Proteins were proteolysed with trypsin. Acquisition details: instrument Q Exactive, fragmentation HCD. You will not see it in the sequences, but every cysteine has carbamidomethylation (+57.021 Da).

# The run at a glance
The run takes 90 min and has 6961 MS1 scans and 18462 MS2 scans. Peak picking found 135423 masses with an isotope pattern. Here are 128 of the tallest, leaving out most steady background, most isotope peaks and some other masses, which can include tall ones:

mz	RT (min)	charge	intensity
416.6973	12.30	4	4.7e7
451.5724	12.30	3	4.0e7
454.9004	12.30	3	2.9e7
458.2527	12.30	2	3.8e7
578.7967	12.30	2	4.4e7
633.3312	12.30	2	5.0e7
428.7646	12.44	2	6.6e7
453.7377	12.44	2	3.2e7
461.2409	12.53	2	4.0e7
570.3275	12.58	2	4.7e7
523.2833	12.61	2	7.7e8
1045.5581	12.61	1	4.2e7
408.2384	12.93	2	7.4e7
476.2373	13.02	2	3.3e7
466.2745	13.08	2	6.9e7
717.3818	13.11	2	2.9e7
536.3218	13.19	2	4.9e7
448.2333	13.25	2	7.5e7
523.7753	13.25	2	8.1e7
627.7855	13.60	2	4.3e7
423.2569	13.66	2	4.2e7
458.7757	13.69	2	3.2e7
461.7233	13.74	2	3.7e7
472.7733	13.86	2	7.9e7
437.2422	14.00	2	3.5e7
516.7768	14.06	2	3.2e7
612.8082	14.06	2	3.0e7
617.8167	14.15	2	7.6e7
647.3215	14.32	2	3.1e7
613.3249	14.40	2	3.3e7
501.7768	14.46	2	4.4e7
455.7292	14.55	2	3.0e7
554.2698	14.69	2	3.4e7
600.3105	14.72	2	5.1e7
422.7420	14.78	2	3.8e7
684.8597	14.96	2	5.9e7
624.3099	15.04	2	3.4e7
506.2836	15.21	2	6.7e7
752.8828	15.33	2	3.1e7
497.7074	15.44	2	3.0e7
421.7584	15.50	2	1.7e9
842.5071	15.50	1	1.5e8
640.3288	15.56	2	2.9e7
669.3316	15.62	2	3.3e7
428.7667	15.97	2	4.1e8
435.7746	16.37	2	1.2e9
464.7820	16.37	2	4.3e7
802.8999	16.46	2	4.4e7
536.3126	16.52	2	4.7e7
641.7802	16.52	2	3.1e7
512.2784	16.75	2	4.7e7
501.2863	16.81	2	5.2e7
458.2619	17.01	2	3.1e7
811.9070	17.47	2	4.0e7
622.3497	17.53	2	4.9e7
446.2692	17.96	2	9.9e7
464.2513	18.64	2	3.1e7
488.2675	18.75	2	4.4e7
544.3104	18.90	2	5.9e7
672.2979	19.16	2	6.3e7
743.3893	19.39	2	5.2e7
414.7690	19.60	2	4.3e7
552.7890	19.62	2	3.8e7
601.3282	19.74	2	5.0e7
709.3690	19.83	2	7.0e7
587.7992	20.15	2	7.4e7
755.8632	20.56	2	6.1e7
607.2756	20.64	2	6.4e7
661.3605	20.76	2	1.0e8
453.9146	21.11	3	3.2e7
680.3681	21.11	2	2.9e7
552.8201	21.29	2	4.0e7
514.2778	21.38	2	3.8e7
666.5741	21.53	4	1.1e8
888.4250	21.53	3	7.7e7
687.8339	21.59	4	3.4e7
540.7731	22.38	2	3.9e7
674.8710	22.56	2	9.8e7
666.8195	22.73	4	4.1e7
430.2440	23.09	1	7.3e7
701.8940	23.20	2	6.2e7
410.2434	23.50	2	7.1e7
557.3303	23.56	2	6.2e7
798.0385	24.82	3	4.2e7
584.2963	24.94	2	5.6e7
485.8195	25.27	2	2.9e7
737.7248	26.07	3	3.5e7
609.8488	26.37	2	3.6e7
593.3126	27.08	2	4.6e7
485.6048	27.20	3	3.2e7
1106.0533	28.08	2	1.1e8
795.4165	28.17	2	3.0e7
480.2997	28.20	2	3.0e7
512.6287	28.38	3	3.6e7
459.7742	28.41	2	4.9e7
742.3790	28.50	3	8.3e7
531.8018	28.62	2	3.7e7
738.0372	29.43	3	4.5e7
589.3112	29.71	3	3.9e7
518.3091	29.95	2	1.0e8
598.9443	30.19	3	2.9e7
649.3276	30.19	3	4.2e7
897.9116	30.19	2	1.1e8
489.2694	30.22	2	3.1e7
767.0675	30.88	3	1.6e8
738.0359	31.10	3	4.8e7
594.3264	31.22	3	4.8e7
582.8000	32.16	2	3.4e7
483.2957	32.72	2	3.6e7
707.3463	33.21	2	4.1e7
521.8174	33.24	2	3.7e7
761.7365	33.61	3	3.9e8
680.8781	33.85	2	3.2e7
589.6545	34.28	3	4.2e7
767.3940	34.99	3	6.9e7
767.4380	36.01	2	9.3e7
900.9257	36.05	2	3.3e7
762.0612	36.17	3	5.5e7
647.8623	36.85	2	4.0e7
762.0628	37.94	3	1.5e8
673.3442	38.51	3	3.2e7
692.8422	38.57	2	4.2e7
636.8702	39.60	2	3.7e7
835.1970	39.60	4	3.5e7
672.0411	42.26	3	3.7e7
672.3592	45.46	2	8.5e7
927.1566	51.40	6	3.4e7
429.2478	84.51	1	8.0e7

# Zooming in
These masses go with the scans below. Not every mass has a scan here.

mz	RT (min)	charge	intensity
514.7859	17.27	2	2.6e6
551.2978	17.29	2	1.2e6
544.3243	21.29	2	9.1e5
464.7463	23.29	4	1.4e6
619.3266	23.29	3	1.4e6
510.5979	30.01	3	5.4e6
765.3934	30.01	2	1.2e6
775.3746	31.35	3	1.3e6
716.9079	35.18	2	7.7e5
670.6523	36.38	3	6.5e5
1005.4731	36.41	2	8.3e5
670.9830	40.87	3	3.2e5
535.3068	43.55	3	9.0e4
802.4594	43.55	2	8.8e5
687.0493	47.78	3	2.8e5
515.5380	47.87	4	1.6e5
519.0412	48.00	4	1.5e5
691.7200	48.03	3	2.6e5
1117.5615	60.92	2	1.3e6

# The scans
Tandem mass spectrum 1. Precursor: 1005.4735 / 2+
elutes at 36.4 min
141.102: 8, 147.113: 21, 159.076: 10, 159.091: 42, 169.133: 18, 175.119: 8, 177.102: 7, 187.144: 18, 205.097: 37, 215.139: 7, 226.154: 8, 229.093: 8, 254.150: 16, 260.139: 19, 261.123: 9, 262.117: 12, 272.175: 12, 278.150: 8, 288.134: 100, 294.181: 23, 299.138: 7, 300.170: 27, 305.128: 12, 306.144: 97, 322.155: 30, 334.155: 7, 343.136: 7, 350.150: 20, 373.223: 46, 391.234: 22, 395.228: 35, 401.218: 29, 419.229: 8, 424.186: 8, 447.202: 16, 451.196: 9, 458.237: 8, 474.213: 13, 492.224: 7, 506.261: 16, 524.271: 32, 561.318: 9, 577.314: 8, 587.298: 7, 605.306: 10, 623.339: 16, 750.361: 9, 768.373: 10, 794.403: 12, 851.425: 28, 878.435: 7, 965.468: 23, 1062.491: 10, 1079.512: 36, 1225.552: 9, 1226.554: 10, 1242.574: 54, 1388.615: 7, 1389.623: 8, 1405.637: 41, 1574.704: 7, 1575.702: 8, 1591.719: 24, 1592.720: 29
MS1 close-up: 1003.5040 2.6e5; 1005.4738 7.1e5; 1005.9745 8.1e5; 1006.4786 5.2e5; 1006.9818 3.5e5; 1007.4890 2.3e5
Annotation: 147.113 (y1), 294.181 (y2), 395.228 (y3), 524.271 (y4), 623.339 (y5), 794.403 (y7), 851.425 (y8), 965.468 (y9), 1079.512 (y10), 1242.574 (y11), 1405.637 (y12), 1591.719 (y13), 205.097 (b2), 306.144 (b3), 419.229 (b4), 605.306 (b5), 768.373 (b6), 506.261 (y4-H2O), 1062.491 (y10-NH3), 1225.552 (y11-NH3), 1388.615 (y12-NH3), 1574.704 (y13-NH3), 288.134 (b3-H2O), 401.218 (b4-H2O), 587.298 (b5-H2O), 750.361 (b6-H2O), 177.102 (a2), 278.150 (a3), 391.234 (a4), 577.314 (a5), 159.076 (internal-GT), 187.144 (internal-TI-CO), 215.139 (internal-TI), 229.093 (internal-NN), 272.175 (internal-IW-CO), 300.170 (internal-IW), 322.155 (internal-WY-CO), 343.136 (internal-NNGG), 350.150 (internal-WY), 458.237 (internal-GTIW), 159.091 (immonium W), 1226.554 (y11-NH3 M+1), 1389.623 (y12-NH3 M+1), 1575.702 (y13-NH3 M+1), 1592.720 (y13 M+1)
ID: FGTIWYYNNGGNVETFK
Posterior probability: 0.99

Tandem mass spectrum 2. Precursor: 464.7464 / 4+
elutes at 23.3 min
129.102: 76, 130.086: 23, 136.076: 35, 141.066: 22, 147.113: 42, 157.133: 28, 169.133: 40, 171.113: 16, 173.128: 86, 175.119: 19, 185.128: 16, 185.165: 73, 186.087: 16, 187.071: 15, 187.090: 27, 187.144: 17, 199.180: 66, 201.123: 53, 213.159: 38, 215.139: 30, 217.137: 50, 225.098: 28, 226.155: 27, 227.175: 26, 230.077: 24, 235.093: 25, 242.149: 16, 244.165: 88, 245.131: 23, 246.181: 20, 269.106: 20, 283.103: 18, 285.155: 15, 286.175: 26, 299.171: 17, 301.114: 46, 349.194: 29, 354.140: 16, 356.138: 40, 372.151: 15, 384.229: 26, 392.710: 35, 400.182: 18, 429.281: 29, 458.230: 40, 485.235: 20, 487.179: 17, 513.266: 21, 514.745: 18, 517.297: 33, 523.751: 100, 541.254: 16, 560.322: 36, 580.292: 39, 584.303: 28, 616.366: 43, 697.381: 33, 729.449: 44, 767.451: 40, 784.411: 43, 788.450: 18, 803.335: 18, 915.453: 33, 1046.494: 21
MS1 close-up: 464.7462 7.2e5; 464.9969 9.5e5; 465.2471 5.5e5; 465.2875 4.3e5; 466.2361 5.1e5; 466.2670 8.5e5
Annotation: 147.113 (y1), 244.165 (y2), 429.281 (y4), 560.322 (y5), 349.194 (y6(2+)), 784.411 (y7), 392.710 (y7(2+)), 915.453 (y8), 458.230 (y8(2+)), 1046.494 (y9), 523.751 (y9(2+)), 580.292 (y10(2+)), 213.159 (b2), 513.266 (b6), 584.303 (b7), 697.381 (b8), 129.102 (y1-H2O), 130.086 (y1-NH3), 226.155 (y2-H2O), 514.745 (y9-H2O(2+)), 185.165 (a2), 186.087 (internal-GGA), 230.077 (internal-DGG), 242.149 (internal-GAL), 299.171 (internal-GGAL), 301.114 (internal-ADGG), 356.138 (internal-MSH), 487.179 (internal-MMSH)
ID: VLADGGALIMMSHMGKPK
Posterior probability: 0.99

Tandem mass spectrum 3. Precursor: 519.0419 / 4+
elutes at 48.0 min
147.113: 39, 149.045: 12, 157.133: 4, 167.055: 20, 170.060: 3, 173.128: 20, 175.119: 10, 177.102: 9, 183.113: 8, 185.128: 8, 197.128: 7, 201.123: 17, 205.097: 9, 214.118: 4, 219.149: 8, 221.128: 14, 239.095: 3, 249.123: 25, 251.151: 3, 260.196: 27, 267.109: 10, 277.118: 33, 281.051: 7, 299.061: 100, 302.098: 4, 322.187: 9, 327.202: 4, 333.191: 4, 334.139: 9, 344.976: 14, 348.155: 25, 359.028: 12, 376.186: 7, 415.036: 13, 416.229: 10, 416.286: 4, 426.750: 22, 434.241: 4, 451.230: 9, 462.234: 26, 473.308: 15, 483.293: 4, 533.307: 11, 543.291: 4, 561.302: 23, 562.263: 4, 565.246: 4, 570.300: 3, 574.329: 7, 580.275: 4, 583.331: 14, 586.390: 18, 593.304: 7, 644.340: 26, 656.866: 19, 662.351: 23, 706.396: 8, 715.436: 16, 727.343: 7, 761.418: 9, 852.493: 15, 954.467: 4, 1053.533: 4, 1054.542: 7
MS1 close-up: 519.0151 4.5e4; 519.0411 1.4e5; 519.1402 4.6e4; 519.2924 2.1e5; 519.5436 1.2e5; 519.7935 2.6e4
Annotation: no ion series assigned
ID: no reliable match

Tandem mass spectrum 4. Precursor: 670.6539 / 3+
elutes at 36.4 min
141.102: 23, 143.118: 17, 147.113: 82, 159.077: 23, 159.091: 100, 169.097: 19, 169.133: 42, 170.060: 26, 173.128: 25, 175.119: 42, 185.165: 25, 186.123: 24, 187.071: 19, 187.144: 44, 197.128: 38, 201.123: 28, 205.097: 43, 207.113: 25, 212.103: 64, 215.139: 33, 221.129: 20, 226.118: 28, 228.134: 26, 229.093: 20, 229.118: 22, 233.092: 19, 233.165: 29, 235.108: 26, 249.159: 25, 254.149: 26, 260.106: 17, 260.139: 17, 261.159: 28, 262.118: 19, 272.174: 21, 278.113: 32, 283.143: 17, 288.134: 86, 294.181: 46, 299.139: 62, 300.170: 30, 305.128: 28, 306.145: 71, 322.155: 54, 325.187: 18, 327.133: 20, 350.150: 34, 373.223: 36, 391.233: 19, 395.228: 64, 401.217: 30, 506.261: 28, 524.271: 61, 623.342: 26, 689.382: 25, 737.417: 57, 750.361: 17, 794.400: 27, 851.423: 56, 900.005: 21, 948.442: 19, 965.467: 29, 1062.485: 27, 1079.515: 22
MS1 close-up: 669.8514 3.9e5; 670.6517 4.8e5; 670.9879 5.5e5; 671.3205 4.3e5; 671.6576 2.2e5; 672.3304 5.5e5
Same neutral mass as scan 1, at another charge and at about the same time. The peaks in common include scan 1's y2, y3, y4, y5, y7, y8, y9 and y10.
Annotation: 147.113 (y1), 294.181 (y2), 395.228 (y3), 524.271 (y4), 623.342 (y5), 794.400 (y7), 851.423 (y8), 965.467 (y9), 1079.515 (y10), 205.097 (b2), 306.145 (b3), 506.261 (y4-H2O), 948.442 (y9-NH3), 1062.485 (y10-NH3), 288.134 (b3-H2O), 401.217 (b4-H2O), 750.361 (b6-H2O), 229.093 (internal-NGG), 159.091 (immonium W)
ID: FGTIWYYNNGGNVETFK
Posterior probability: 0.99

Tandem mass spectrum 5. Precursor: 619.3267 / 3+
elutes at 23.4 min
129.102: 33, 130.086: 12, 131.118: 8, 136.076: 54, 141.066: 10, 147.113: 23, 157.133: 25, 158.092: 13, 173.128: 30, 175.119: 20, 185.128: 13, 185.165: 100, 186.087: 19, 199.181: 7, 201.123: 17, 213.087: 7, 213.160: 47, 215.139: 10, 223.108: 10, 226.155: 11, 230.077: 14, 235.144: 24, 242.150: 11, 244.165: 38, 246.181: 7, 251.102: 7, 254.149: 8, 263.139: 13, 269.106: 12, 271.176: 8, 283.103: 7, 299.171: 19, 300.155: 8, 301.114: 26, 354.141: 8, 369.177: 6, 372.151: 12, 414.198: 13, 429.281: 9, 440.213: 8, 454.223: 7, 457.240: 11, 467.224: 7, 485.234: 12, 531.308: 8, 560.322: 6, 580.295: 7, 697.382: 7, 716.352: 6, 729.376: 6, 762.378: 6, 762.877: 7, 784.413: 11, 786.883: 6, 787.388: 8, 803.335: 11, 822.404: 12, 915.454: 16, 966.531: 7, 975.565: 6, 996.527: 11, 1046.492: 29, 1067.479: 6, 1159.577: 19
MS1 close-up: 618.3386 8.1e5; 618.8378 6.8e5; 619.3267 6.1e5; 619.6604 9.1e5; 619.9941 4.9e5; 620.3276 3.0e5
Same neutral mass as scan 2, at another charge and at about the same time. The peaks in common include that scan's y1, y2, y4, y5, y7, y8, y9 and y10(2+).
Annotation: 147.113 (y1), 244.165 (y2), 429.281 (y4), 560.322 (y5), 784.413 (y7), 915.454 (y8), 1046.492 (y9), 580.295 (y10(2+)), 729.376 (y14(2+)), 786.883 (y15(2+)), 822.404 (y16(2+)), 213.160 (b2), 697.382 (b8), 1159.577 (b12), 129.102 (y1-H2O), 130.086 (y1-NH3), 226.155 (y2-H2O), 185.165 (a2), 186.087 (internal-GGA), 230.077 (internal-DGG), 242.150 (internal-GAL), 299.171 (internal-GGAL), 300.155 (internal-LAD), 301.114 (internal-ADGG), 454.223 (internal-HMGK), 787.388 (y15(2+) M+1)
ID: VLADGGALIMMSHMGKPK
Posterior probability: 0.99

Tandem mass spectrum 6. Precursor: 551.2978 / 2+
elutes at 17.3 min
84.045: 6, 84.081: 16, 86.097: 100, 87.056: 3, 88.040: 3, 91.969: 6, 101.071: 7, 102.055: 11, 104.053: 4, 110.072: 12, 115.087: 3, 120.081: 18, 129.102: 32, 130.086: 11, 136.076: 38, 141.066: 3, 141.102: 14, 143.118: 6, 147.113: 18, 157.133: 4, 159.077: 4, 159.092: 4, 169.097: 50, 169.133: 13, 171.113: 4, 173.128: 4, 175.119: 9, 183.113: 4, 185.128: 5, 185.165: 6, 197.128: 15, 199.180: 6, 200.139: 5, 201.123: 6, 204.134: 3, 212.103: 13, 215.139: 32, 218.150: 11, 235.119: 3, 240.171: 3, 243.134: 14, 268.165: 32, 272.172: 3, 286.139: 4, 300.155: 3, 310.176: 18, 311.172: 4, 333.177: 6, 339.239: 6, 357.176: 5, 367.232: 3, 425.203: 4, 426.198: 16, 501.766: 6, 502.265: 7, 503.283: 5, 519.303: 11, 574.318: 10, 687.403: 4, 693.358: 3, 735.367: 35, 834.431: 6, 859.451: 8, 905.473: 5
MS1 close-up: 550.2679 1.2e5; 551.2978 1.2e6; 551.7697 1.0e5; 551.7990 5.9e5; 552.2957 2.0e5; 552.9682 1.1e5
Annotation: 147.113 (y1), 310.176 (y2), 425.203 (y3), 735.367 (y6), 834.431 (y7), 905.473 (y8), 501.766 (y9(2+)), 197.128 (b2), 268.165 (b3), 367.232 (b4), 129.102 (y1-H2O), 130.086 (y1-NH3), 169.133 (a2), 240.171 (a3), 339.239 (a4), 311.172 (internal-VPN), 426.198 (internal-PNVD), 84.081 (immonium K-NH3), 87.056 (immonium N), 88.040 (immonium D), 136.076 (immonium Y), 502.265 (y9(2+) M+1)
ID: VPAVPNVDYK
Posterior probability: 0.90

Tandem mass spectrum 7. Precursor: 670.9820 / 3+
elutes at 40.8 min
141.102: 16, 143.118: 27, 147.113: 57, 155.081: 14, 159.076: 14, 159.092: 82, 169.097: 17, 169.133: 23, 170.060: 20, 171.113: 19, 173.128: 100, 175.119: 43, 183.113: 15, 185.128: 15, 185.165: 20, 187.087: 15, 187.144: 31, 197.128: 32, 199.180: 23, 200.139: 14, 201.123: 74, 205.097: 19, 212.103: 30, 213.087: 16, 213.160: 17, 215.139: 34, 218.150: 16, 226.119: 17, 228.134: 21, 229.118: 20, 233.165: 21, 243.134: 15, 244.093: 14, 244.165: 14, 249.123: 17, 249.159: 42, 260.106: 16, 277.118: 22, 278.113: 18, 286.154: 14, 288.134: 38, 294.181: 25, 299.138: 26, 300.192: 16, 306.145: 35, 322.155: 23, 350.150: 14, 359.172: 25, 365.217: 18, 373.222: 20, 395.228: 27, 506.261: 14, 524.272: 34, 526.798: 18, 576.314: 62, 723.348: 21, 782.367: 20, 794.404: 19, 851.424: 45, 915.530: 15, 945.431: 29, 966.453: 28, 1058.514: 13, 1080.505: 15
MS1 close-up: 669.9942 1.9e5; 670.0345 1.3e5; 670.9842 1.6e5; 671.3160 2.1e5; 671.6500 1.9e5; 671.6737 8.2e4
Relative to scan 4, the neutral mass is about 0.98 Da heavier. The peaks in common include scan 4's b2, b3, y1, y2, y3, y4, y7 and y8. Moved by the same mass: that scan's y9 to 966.453, y10 to 1080.505.
Annotation: 147.113 (y1), 294.181 (y2), 395.228 (y3), 524.272 (y4), 794.404 (y7), 851.424 (y8), 966.453 (y9), 1080.505 (y10), 205.097 (b2), 306.145 (b3), 506.261 (y4-H2O), 187.087 (b2-H2O), 288.134 (b3-H2O), 159.092 (immonium W)
ID: FGTIWYYNN[Deamidated]GGNVETFK
Posterior probability: 0.90

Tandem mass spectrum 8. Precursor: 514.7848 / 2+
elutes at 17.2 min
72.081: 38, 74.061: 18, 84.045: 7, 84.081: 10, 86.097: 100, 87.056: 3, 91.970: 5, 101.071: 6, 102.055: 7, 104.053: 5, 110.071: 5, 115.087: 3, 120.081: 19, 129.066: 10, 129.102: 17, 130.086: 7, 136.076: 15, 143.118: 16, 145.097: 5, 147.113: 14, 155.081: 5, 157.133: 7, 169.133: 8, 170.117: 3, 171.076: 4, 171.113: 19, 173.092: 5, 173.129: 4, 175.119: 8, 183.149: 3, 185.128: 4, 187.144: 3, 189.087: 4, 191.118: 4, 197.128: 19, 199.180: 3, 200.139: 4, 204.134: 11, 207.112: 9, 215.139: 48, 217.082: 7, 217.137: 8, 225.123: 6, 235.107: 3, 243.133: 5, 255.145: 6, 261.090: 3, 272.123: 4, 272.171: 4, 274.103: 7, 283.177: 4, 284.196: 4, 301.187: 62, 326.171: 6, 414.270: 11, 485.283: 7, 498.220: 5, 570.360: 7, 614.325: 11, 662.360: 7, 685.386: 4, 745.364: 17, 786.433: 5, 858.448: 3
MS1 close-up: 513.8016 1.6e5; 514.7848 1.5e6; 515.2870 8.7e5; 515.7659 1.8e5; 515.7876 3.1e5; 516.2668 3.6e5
Annotation: 147.113 (y1), 204.134 (y2), 301.187 (y3), 414.270 (y4), 570.360 (y6), 685.386 (y7), 786.433 (y8), 243.133 (b2), 129.102 (y1-H2O), 130.086 (y1-NH3), 283.177 (y3-H2O), 225.123 (b2-H2O), 326.171 (b3-H2O), 498.220 (b5-H2O), 102.055 (a1), 215.139 (a2), 155.081 (internal-PG), 189.087 (internal-TD-CO), 217.082 (internal-TD), 272.123 (internal-DGV), 274.103 (internal-TDG), 72.081 (immonium V), 74.061 (immonium T), 84.045 (immonium E-H2O), 84.081 (immonium K-NH3), 86.097 (immonium L/I)
ID: EITDGVLPGK
Posterior probability: 0.98

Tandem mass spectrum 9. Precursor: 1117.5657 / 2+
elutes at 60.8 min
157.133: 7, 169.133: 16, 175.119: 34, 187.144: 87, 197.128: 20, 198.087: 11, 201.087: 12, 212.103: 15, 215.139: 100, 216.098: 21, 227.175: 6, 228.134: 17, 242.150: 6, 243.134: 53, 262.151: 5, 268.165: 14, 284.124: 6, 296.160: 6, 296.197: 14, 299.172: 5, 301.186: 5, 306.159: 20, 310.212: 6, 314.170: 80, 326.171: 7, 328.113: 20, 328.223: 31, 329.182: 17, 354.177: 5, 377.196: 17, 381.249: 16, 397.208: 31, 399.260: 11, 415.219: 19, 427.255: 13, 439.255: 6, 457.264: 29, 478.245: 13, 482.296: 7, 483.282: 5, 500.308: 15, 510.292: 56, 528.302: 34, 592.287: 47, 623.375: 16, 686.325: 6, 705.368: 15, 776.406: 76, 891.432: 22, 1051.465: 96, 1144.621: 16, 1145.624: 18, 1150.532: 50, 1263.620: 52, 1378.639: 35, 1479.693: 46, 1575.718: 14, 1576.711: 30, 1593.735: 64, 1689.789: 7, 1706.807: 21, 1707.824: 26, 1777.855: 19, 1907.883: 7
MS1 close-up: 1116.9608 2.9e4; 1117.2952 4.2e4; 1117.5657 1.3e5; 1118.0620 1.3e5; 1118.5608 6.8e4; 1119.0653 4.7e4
Annotation: 175.119 (y1), 306.159 (y2), 377.196 (y3), 478.245 (y4), 592.287 (y5), 705.368 (y6), 776.406 (y7), 891.432 (y8), 1051.465 (y9), 1150.532 (y10), 1263.620 (y11), 1378.639 (y12), 1479.693 (y13), 1593.735 (y14), 1706.807 (y15), 1777.855 (y16), 215.139 (b2), 328.223 (b3), 457.264 (b4), 528.302 (b5), 1575.718 (y14-H2O), 1576.711 (y14-NH3), 1689.789 (y15-NH3), 197.128 (b2-H2O), 310.212 (b3-H2O), 439.255 (b4-H2O), 510.292 (b5-H2O), 623.375 (b6-H2O), 187.144 (a2), 500.308 (a5), 198.087 (internal-NT-H2O), 201.087 (internal-EA), 216.098 (internal-NT), 227.175 (internal-IL), 228.134 (internal-LN), 243.134 (internal-LE), 296.160 (internal-LEA-H2O), 299.172 (internal-ALN), 314.170 (internal-LEA), 329.182 (internal-LNT), 427.255 (internal-ILEA), 1707.824 (y15 M+1)
ID: TILEALNTDLVCDAINTAMR
Posterior probability: 0.70
Other possibilities: TLLEALNTDLVCDAINTAMR [0.30]

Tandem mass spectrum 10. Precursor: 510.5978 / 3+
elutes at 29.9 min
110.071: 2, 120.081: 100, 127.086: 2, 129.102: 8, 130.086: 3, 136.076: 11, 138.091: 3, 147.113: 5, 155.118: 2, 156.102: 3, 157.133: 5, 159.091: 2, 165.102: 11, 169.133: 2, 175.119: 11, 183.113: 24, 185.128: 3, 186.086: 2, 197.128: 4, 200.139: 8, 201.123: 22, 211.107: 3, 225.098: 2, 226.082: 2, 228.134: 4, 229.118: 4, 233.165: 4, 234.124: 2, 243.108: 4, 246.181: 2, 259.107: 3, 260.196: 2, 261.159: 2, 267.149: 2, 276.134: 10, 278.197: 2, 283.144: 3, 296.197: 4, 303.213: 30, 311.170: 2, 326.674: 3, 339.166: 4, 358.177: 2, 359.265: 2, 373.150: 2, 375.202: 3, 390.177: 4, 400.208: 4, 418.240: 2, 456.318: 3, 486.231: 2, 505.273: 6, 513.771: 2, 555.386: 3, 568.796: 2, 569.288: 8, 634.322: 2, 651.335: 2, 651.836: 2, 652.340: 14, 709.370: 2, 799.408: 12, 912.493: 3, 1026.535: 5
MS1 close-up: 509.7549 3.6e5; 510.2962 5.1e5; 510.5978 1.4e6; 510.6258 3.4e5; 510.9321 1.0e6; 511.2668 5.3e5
Annotation: 175.119 (y1), 303.213 (y2), 418.240 (y3), 505.273 (y4), 652.340 (y5), 326.674 (y5(2+)), 799.408 (y6), 400.208 (y6(2+)), 912.493 (y7), 1026.535 (y8), 513.771 (y8(2+)), 651.335 (y10(2+)), 229.118 (b2), 568.796 (y9-H2O(2+)), 569.288 (y9-NH3(2+)), 211.107 (b2-H2O), 358.177 (b3-H2O), 486.231 (b4-H2O), 201.123 (a2), 200.139 (internal-NL-CO), 228.134 (internal-NL), 233.165 (internal-LF-CO), 243.108 (internal-QN), 261.159 (internal-LF), 276.134 (internal-FQ), 375.202 (internal-VFQ), 390.177 (internal-FQN), 120.081 (immonium F), 651.836 (y10(2+) M+1)
ID: EVFQNLFFSDKR
Posterior probability: 0.99

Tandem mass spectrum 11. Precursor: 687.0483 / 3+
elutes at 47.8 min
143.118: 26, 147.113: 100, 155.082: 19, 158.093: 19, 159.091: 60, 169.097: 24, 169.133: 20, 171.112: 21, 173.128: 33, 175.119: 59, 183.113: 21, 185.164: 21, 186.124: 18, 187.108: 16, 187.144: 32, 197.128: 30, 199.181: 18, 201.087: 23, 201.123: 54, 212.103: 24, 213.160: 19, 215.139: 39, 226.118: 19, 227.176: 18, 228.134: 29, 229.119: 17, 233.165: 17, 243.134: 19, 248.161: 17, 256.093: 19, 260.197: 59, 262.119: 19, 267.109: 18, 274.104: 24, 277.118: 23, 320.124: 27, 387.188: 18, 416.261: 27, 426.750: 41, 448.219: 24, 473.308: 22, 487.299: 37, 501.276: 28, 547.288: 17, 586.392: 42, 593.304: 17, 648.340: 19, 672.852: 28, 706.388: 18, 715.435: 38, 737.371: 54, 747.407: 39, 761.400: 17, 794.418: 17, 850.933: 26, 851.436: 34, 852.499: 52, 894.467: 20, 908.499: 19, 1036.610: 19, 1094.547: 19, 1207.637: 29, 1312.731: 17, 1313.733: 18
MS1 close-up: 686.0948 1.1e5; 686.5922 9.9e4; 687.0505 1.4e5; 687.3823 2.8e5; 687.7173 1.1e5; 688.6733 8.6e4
Annotation: 147.113 (y1), 260.197 (y2), 473.308 (y5), 586.392 (y6), 715.435 (y7), 852.499 (y8), 426.750 (y8(2+)), 1036.610 (y10), 1312.731 (y12), 186.124 (b2), 448.219 (b4), 547.288 (b5), 648.340 (b6), 747.407 (b7), 894.467 (b8), 1094.547 (b10), 1207.637 (b11), 672.852 (b12(2+)), 737.371 (b13(2+)), 850.933 (b16(2+)), 169.097 (b2-NH3), 158.093 (b3-H2O(2+)), 143.118 (internal-IG-CO), 171.112 (internal-IG), 173.128 (internal-VT-CO), 183.113 (internal-VT-H2O), 185.164 (internal-VL-CO), 201.087 (internal-EA), 201.123 (internal-VT), 213.160 (internal-VL), 215.139 (internal-EI-CO), 228.134 (internal-IGG), 243.134 (internal-EI), 267.109 (internal-HE), 277.118 (internal-FE), 320.124 (internal-GFD), 851.436 (b16(2+) M+1), 1313.733 (y12 M+1)
ID: KGFDVTVFEALHEIGGVLK
Posterior probability: 0.99

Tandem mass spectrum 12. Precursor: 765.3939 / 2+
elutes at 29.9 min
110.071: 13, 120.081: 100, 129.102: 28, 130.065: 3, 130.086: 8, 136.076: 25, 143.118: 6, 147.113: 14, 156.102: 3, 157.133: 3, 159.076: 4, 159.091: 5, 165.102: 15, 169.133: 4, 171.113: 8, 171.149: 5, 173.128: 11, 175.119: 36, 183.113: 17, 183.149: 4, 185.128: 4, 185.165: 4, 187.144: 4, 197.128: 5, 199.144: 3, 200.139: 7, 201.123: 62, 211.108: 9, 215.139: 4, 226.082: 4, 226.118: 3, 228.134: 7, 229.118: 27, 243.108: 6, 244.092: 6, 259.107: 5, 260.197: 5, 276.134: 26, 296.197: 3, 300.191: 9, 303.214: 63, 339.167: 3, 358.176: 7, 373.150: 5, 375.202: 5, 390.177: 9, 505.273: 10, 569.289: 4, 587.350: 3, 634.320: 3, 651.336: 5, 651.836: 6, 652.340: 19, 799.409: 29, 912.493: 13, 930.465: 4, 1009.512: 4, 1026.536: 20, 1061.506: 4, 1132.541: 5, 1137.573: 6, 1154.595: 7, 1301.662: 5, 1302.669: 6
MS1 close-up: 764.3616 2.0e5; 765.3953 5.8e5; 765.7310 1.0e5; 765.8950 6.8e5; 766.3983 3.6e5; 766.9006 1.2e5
The same neutral mass as scan 10, at another charge and at about the same time. Recurring here: scan 10's y1, y2, y4, y5, y6, y7, y8 and y10(2+).
Annotation: 175.119 (y1), 303.214 (y2), 505.273 (y4), 652.340 (y5), 799.409 (y6), 912.493 (y7), 1026.536 (y8), 1154.595 (y9), 1301.662 (y10), 651.336 (y10(2+)), 229.118 (b2), 1009.512 (y8-NH3), 1137.573 (y9-NH3), 569.289 (y9-NH3(2+)), 211.108 (b2-H2O), 358.176 (b3-H2O), 201.123 (a2), 200.139 (internal-NL-CO), 228.134 (internal-NL), 243.108 (internal-QN), 276.134 (internal-FQ), 375.202 (internal-VFQ), 390.177 (internal-FQN), 120.081 (immonium F), 651.836 (y10(2+) M+1), 1302.669 (y10 M+1)
ID: EVFQNLFFSDKR
Posterior probability: 0.99

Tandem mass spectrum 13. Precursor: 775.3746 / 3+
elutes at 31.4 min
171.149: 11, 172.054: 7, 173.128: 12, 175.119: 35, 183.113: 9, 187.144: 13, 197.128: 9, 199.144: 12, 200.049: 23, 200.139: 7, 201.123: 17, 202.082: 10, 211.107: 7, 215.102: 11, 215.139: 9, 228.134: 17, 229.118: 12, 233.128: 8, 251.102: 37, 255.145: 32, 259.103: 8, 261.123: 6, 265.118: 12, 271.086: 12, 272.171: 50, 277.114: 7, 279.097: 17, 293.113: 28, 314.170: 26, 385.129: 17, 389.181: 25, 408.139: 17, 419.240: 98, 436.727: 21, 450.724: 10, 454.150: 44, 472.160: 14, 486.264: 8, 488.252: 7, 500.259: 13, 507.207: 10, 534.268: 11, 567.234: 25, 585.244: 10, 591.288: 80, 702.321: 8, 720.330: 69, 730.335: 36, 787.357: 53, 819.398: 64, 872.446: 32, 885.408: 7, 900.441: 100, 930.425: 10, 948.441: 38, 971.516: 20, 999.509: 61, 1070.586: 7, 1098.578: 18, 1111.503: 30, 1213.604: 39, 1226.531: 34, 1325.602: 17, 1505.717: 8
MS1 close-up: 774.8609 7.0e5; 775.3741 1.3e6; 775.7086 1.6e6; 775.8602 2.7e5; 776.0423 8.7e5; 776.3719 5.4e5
Annotation: 175.119 (y1), 272.171 (y2), 419.240 (y3), 534.268 (y4), 591.288 (y5), 720.330 (y6), 819.398 (y7), 948.441 (y8), 1111.503 (y9), 1226.531 (y10), 1325.602 (y11), 215.139 (b2), 486.264 (b4), 730.335 (b6), 787.357 (b7), 900.441 (b8), 450.724 (b8(2+)), 999.509 (b9), 500.259 (b9(2+)), 1098.578 (b10), 1213.604 (b11), 1505.717 (b13), 255.145 (y2-NH3), 702.321 (y6-H2O), 930.425 (y8-H2O), 197.128 (b2-H2O), 187.144 (a2), 872.446 (a8), 971.516 (a9), 1070.586 (a10), 171.149 (internal-VV-CO), 199.144 (internal-VV), 201.123 (internal-EV-CO), 211.107 (internal-EV-H2O), 215.102 (internal-VD), 229.118 (internal-EV), 251.102 (internal-DY-CO), 265.118 (internal-YE-CO), 279.097 (internal-DY), 293.113 (internal-YE), 314.170 (internal-VVD), 408.139 (internal-DYE), 507.207 (internal-VDYE)
ID: TIRDEDGIVVDYEVEGDFPR
Posterior probability: 0.99

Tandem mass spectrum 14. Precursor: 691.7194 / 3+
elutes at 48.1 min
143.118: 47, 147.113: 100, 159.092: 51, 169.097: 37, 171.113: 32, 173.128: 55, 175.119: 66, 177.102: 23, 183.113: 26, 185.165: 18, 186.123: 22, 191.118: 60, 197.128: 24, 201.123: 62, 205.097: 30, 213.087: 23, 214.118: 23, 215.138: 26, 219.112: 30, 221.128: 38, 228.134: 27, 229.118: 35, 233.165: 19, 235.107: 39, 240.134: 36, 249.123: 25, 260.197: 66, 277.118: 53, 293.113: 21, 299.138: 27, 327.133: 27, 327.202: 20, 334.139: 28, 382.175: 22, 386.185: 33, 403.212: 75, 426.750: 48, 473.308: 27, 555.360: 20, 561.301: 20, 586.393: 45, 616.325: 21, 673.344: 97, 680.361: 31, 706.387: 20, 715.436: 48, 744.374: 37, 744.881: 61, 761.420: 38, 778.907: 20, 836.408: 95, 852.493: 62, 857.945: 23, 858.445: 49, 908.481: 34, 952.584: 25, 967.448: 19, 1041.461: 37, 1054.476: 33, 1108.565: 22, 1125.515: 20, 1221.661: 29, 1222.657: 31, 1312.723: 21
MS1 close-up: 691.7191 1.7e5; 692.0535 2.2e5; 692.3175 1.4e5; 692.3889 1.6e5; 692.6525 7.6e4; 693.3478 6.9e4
Compared with scan 11, this peptide measures about 14.01 Da heavier. The peaks in common include scan 11's y1, y2, y5, y6, y7, y8, y8(2+) and y12. Moved by the same mass: scan 11's b5 to 561.301, b7 to 761.420, b8 to 908.481, b10 to 1108.565, b11 to 1221.661.
Annotation: 147.113 (y1), 260.197 (y2), 473.308 (y5), 586.393 (y6), 715.436 (y7), 852.493 (y8), 426.750 (y8(2+)), 1312.723 (y12), 561.301 (b5), 761.420 (b7), 908.481 (b8), 1108.565 (b10), 1221.661 (b11), 744.374 (b13(2+)), 857.945 (b16(2+)), 183.113 (b2-NH3), 214.118 (internal-GGV), 228.134 (internal-IGG), 327.202 (internal-IGGV), 744.881 (b13(2+) M+1), 1222.657 (b11 M+1)
ID: K[Methyl]GFDVTVFEALHEIGGVLK
Posterior probability: 0.70
Other possibilities: KGFD[Methyl]VTVFEALHEIGGVLK [0.20]

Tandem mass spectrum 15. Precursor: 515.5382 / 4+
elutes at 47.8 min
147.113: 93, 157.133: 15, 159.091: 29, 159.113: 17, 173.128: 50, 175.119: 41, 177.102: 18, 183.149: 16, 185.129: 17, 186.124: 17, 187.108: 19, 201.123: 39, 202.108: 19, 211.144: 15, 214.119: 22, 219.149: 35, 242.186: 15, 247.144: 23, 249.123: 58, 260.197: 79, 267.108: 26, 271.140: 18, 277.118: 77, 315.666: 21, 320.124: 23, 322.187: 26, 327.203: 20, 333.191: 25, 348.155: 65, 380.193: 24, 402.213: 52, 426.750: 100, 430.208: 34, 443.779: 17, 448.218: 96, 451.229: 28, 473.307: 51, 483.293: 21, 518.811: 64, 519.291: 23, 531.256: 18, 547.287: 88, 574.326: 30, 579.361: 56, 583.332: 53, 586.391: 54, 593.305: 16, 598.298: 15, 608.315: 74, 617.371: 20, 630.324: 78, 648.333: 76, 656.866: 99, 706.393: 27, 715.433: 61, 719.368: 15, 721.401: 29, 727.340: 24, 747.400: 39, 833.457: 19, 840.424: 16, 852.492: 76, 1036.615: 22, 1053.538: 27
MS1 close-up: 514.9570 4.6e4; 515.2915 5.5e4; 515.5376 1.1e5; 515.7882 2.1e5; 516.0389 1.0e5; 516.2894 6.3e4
Same neutral mass as scan 11, at another charge and at about the same time. Recurring here: scan 11's y1, y2, y5, y6, y7, y8, y8(2+) and y10.
Annotation: 147.113 (y1), 260.197 (y2), 473.307 (y5), 586.391 (y6), 715.433 (y7), 852.492 (y8), 426.750 (y8(2+)), 483.293 (y9(2+)), 1036.615 (y10), 518.811 (y10(2+)), 583.332 (y11(2+)), 656.866 (y12(2+)), 706.393 (y13(2+)), 186.124 (b2), 333.191 (b3), 448.218 (b4), 547.287 (b5), 648.333 (b6), 747.400 (b7), 242.186 (y2-H2O), 574.326 (y11-H2O(2+)), 430.208 (b4-H2O), 630.324 (b6-H2O), 315.666 (b6-H2O(2+)), 519.291 (a5), 157.133 (internal-AL-CO), 173.128 (internal-VT-CO), 185.129 (internal-AL), 201.123 (internal-VT), 214.119 (internal-GGV), 219.149 (internal-VF-CO), 247.144 (internal-VF), 249.123 (internal-FE-CO), 267.108 (internal-HE), 277.118 (internal-FE), 320.124 (internal-GFD), 322.187 (internal-ALH), 327.203 (internal-IGGV), 348.155 (internal-FEA), 380.193 (internal-LHE), 451.229 (internal-EALH)
ID: KGFDVTVFEALHEIGGVLK
Posterior probability: 0.99

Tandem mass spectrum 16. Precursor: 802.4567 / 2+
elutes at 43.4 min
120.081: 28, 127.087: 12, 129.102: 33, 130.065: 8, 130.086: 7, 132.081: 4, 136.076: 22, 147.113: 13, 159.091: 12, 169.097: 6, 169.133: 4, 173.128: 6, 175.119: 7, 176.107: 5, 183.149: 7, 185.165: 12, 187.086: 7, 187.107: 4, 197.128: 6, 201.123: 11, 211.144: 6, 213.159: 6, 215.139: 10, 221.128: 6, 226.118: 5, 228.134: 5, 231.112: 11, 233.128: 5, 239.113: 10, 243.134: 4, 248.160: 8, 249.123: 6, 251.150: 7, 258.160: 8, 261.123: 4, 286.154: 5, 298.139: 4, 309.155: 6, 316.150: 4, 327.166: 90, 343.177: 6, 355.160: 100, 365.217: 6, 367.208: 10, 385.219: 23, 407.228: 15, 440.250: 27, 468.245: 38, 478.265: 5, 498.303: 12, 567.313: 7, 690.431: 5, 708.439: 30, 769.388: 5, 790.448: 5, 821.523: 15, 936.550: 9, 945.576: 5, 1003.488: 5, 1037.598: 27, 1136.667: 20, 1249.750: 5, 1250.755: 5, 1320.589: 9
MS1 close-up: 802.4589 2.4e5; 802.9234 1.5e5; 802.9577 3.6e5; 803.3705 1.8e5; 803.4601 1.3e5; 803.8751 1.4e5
Annotation: 147.113 (y1), 248.160 (y2), 385.219 (y3), 498.303 (y4), 708.439 (y6), 821.523 (y7), 936.550 (y8), 1037.598 (y9), 1136.667 (y10), 1249.750 (y11), 355.160 (b4), 468.245 (b5), 567.313 (b6), 129.102 (y1-H2O), 130.086 (y1-NH3), 367.208 (y3-H2O), 690.431 (y6-H2O), 327.166 (a4), 440.250 (a5), 173.128 (internal-VT-CO), 183.149 (internal-LP-CO), 185.165 (internal-VI-CO), 201.123 (internal-VT), 211.144 (internal-LP), 213.159 (internal-VI), 239.113 (internal-HT), 251.150 (internal-LH), 298.139 (internal-VTD-H2O), 316.150 (internal-VTD), 1250.755 (y11 M+1)
ID: [Gln->pyro-Glu]-QSGVIVTDLPILHTK
Posterior probability: 0.99
Likely also present: VWGMESFGFSAPYK, charge 2, m/z 803.37; its peaks: 286.154 (b2), 343.177 (b3), 407.228 (y3), 478.265 (y4), 769.388 (y7), 1003.488 (y9), 1320.589 (y12)

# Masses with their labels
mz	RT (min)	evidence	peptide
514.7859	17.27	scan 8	EITDGVLPGK
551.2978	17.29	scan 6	VPAVPNVDYK
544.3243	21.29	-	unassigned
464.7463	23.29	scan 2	VLADGGALIMMSHMGKPK
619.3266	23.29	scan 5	VLADGGALIMMSHMGKPK
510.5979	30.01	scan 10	EVFQNLFFSDKR
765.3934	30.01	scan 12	EVFQNLFFSDKR
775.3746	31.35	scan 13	TIRDEDGIVVDYEVEGDFPR
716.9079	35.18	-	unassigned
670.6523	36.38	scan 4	FGTIWYYNNGGNVETFK
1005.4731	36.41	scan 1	FGTIWYYNNGGNVETFK
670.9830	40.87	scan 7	FGTIWYYNN[Deamidated]GGNVETFK
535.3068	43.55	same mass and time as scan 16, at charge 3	[Gln->pyro-Glu]-QSGVIVTDLPILHTK
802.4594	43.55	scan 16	[Gln->pyro-Glu]-QSGVIVTDLPILHTK
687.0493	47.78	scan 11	KGFDVTVFEALHEIGGVLK
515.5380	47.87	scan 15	KGFDVTVFEALHEIGGVLK
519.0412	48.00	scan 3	unassigned
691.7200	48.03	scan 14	K[Methyl]GFDVTVFEALHEIGGVLK (site uncertain)
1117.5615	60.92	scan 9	TILEALNTDLVCDAINTAMR (I or L uncertain)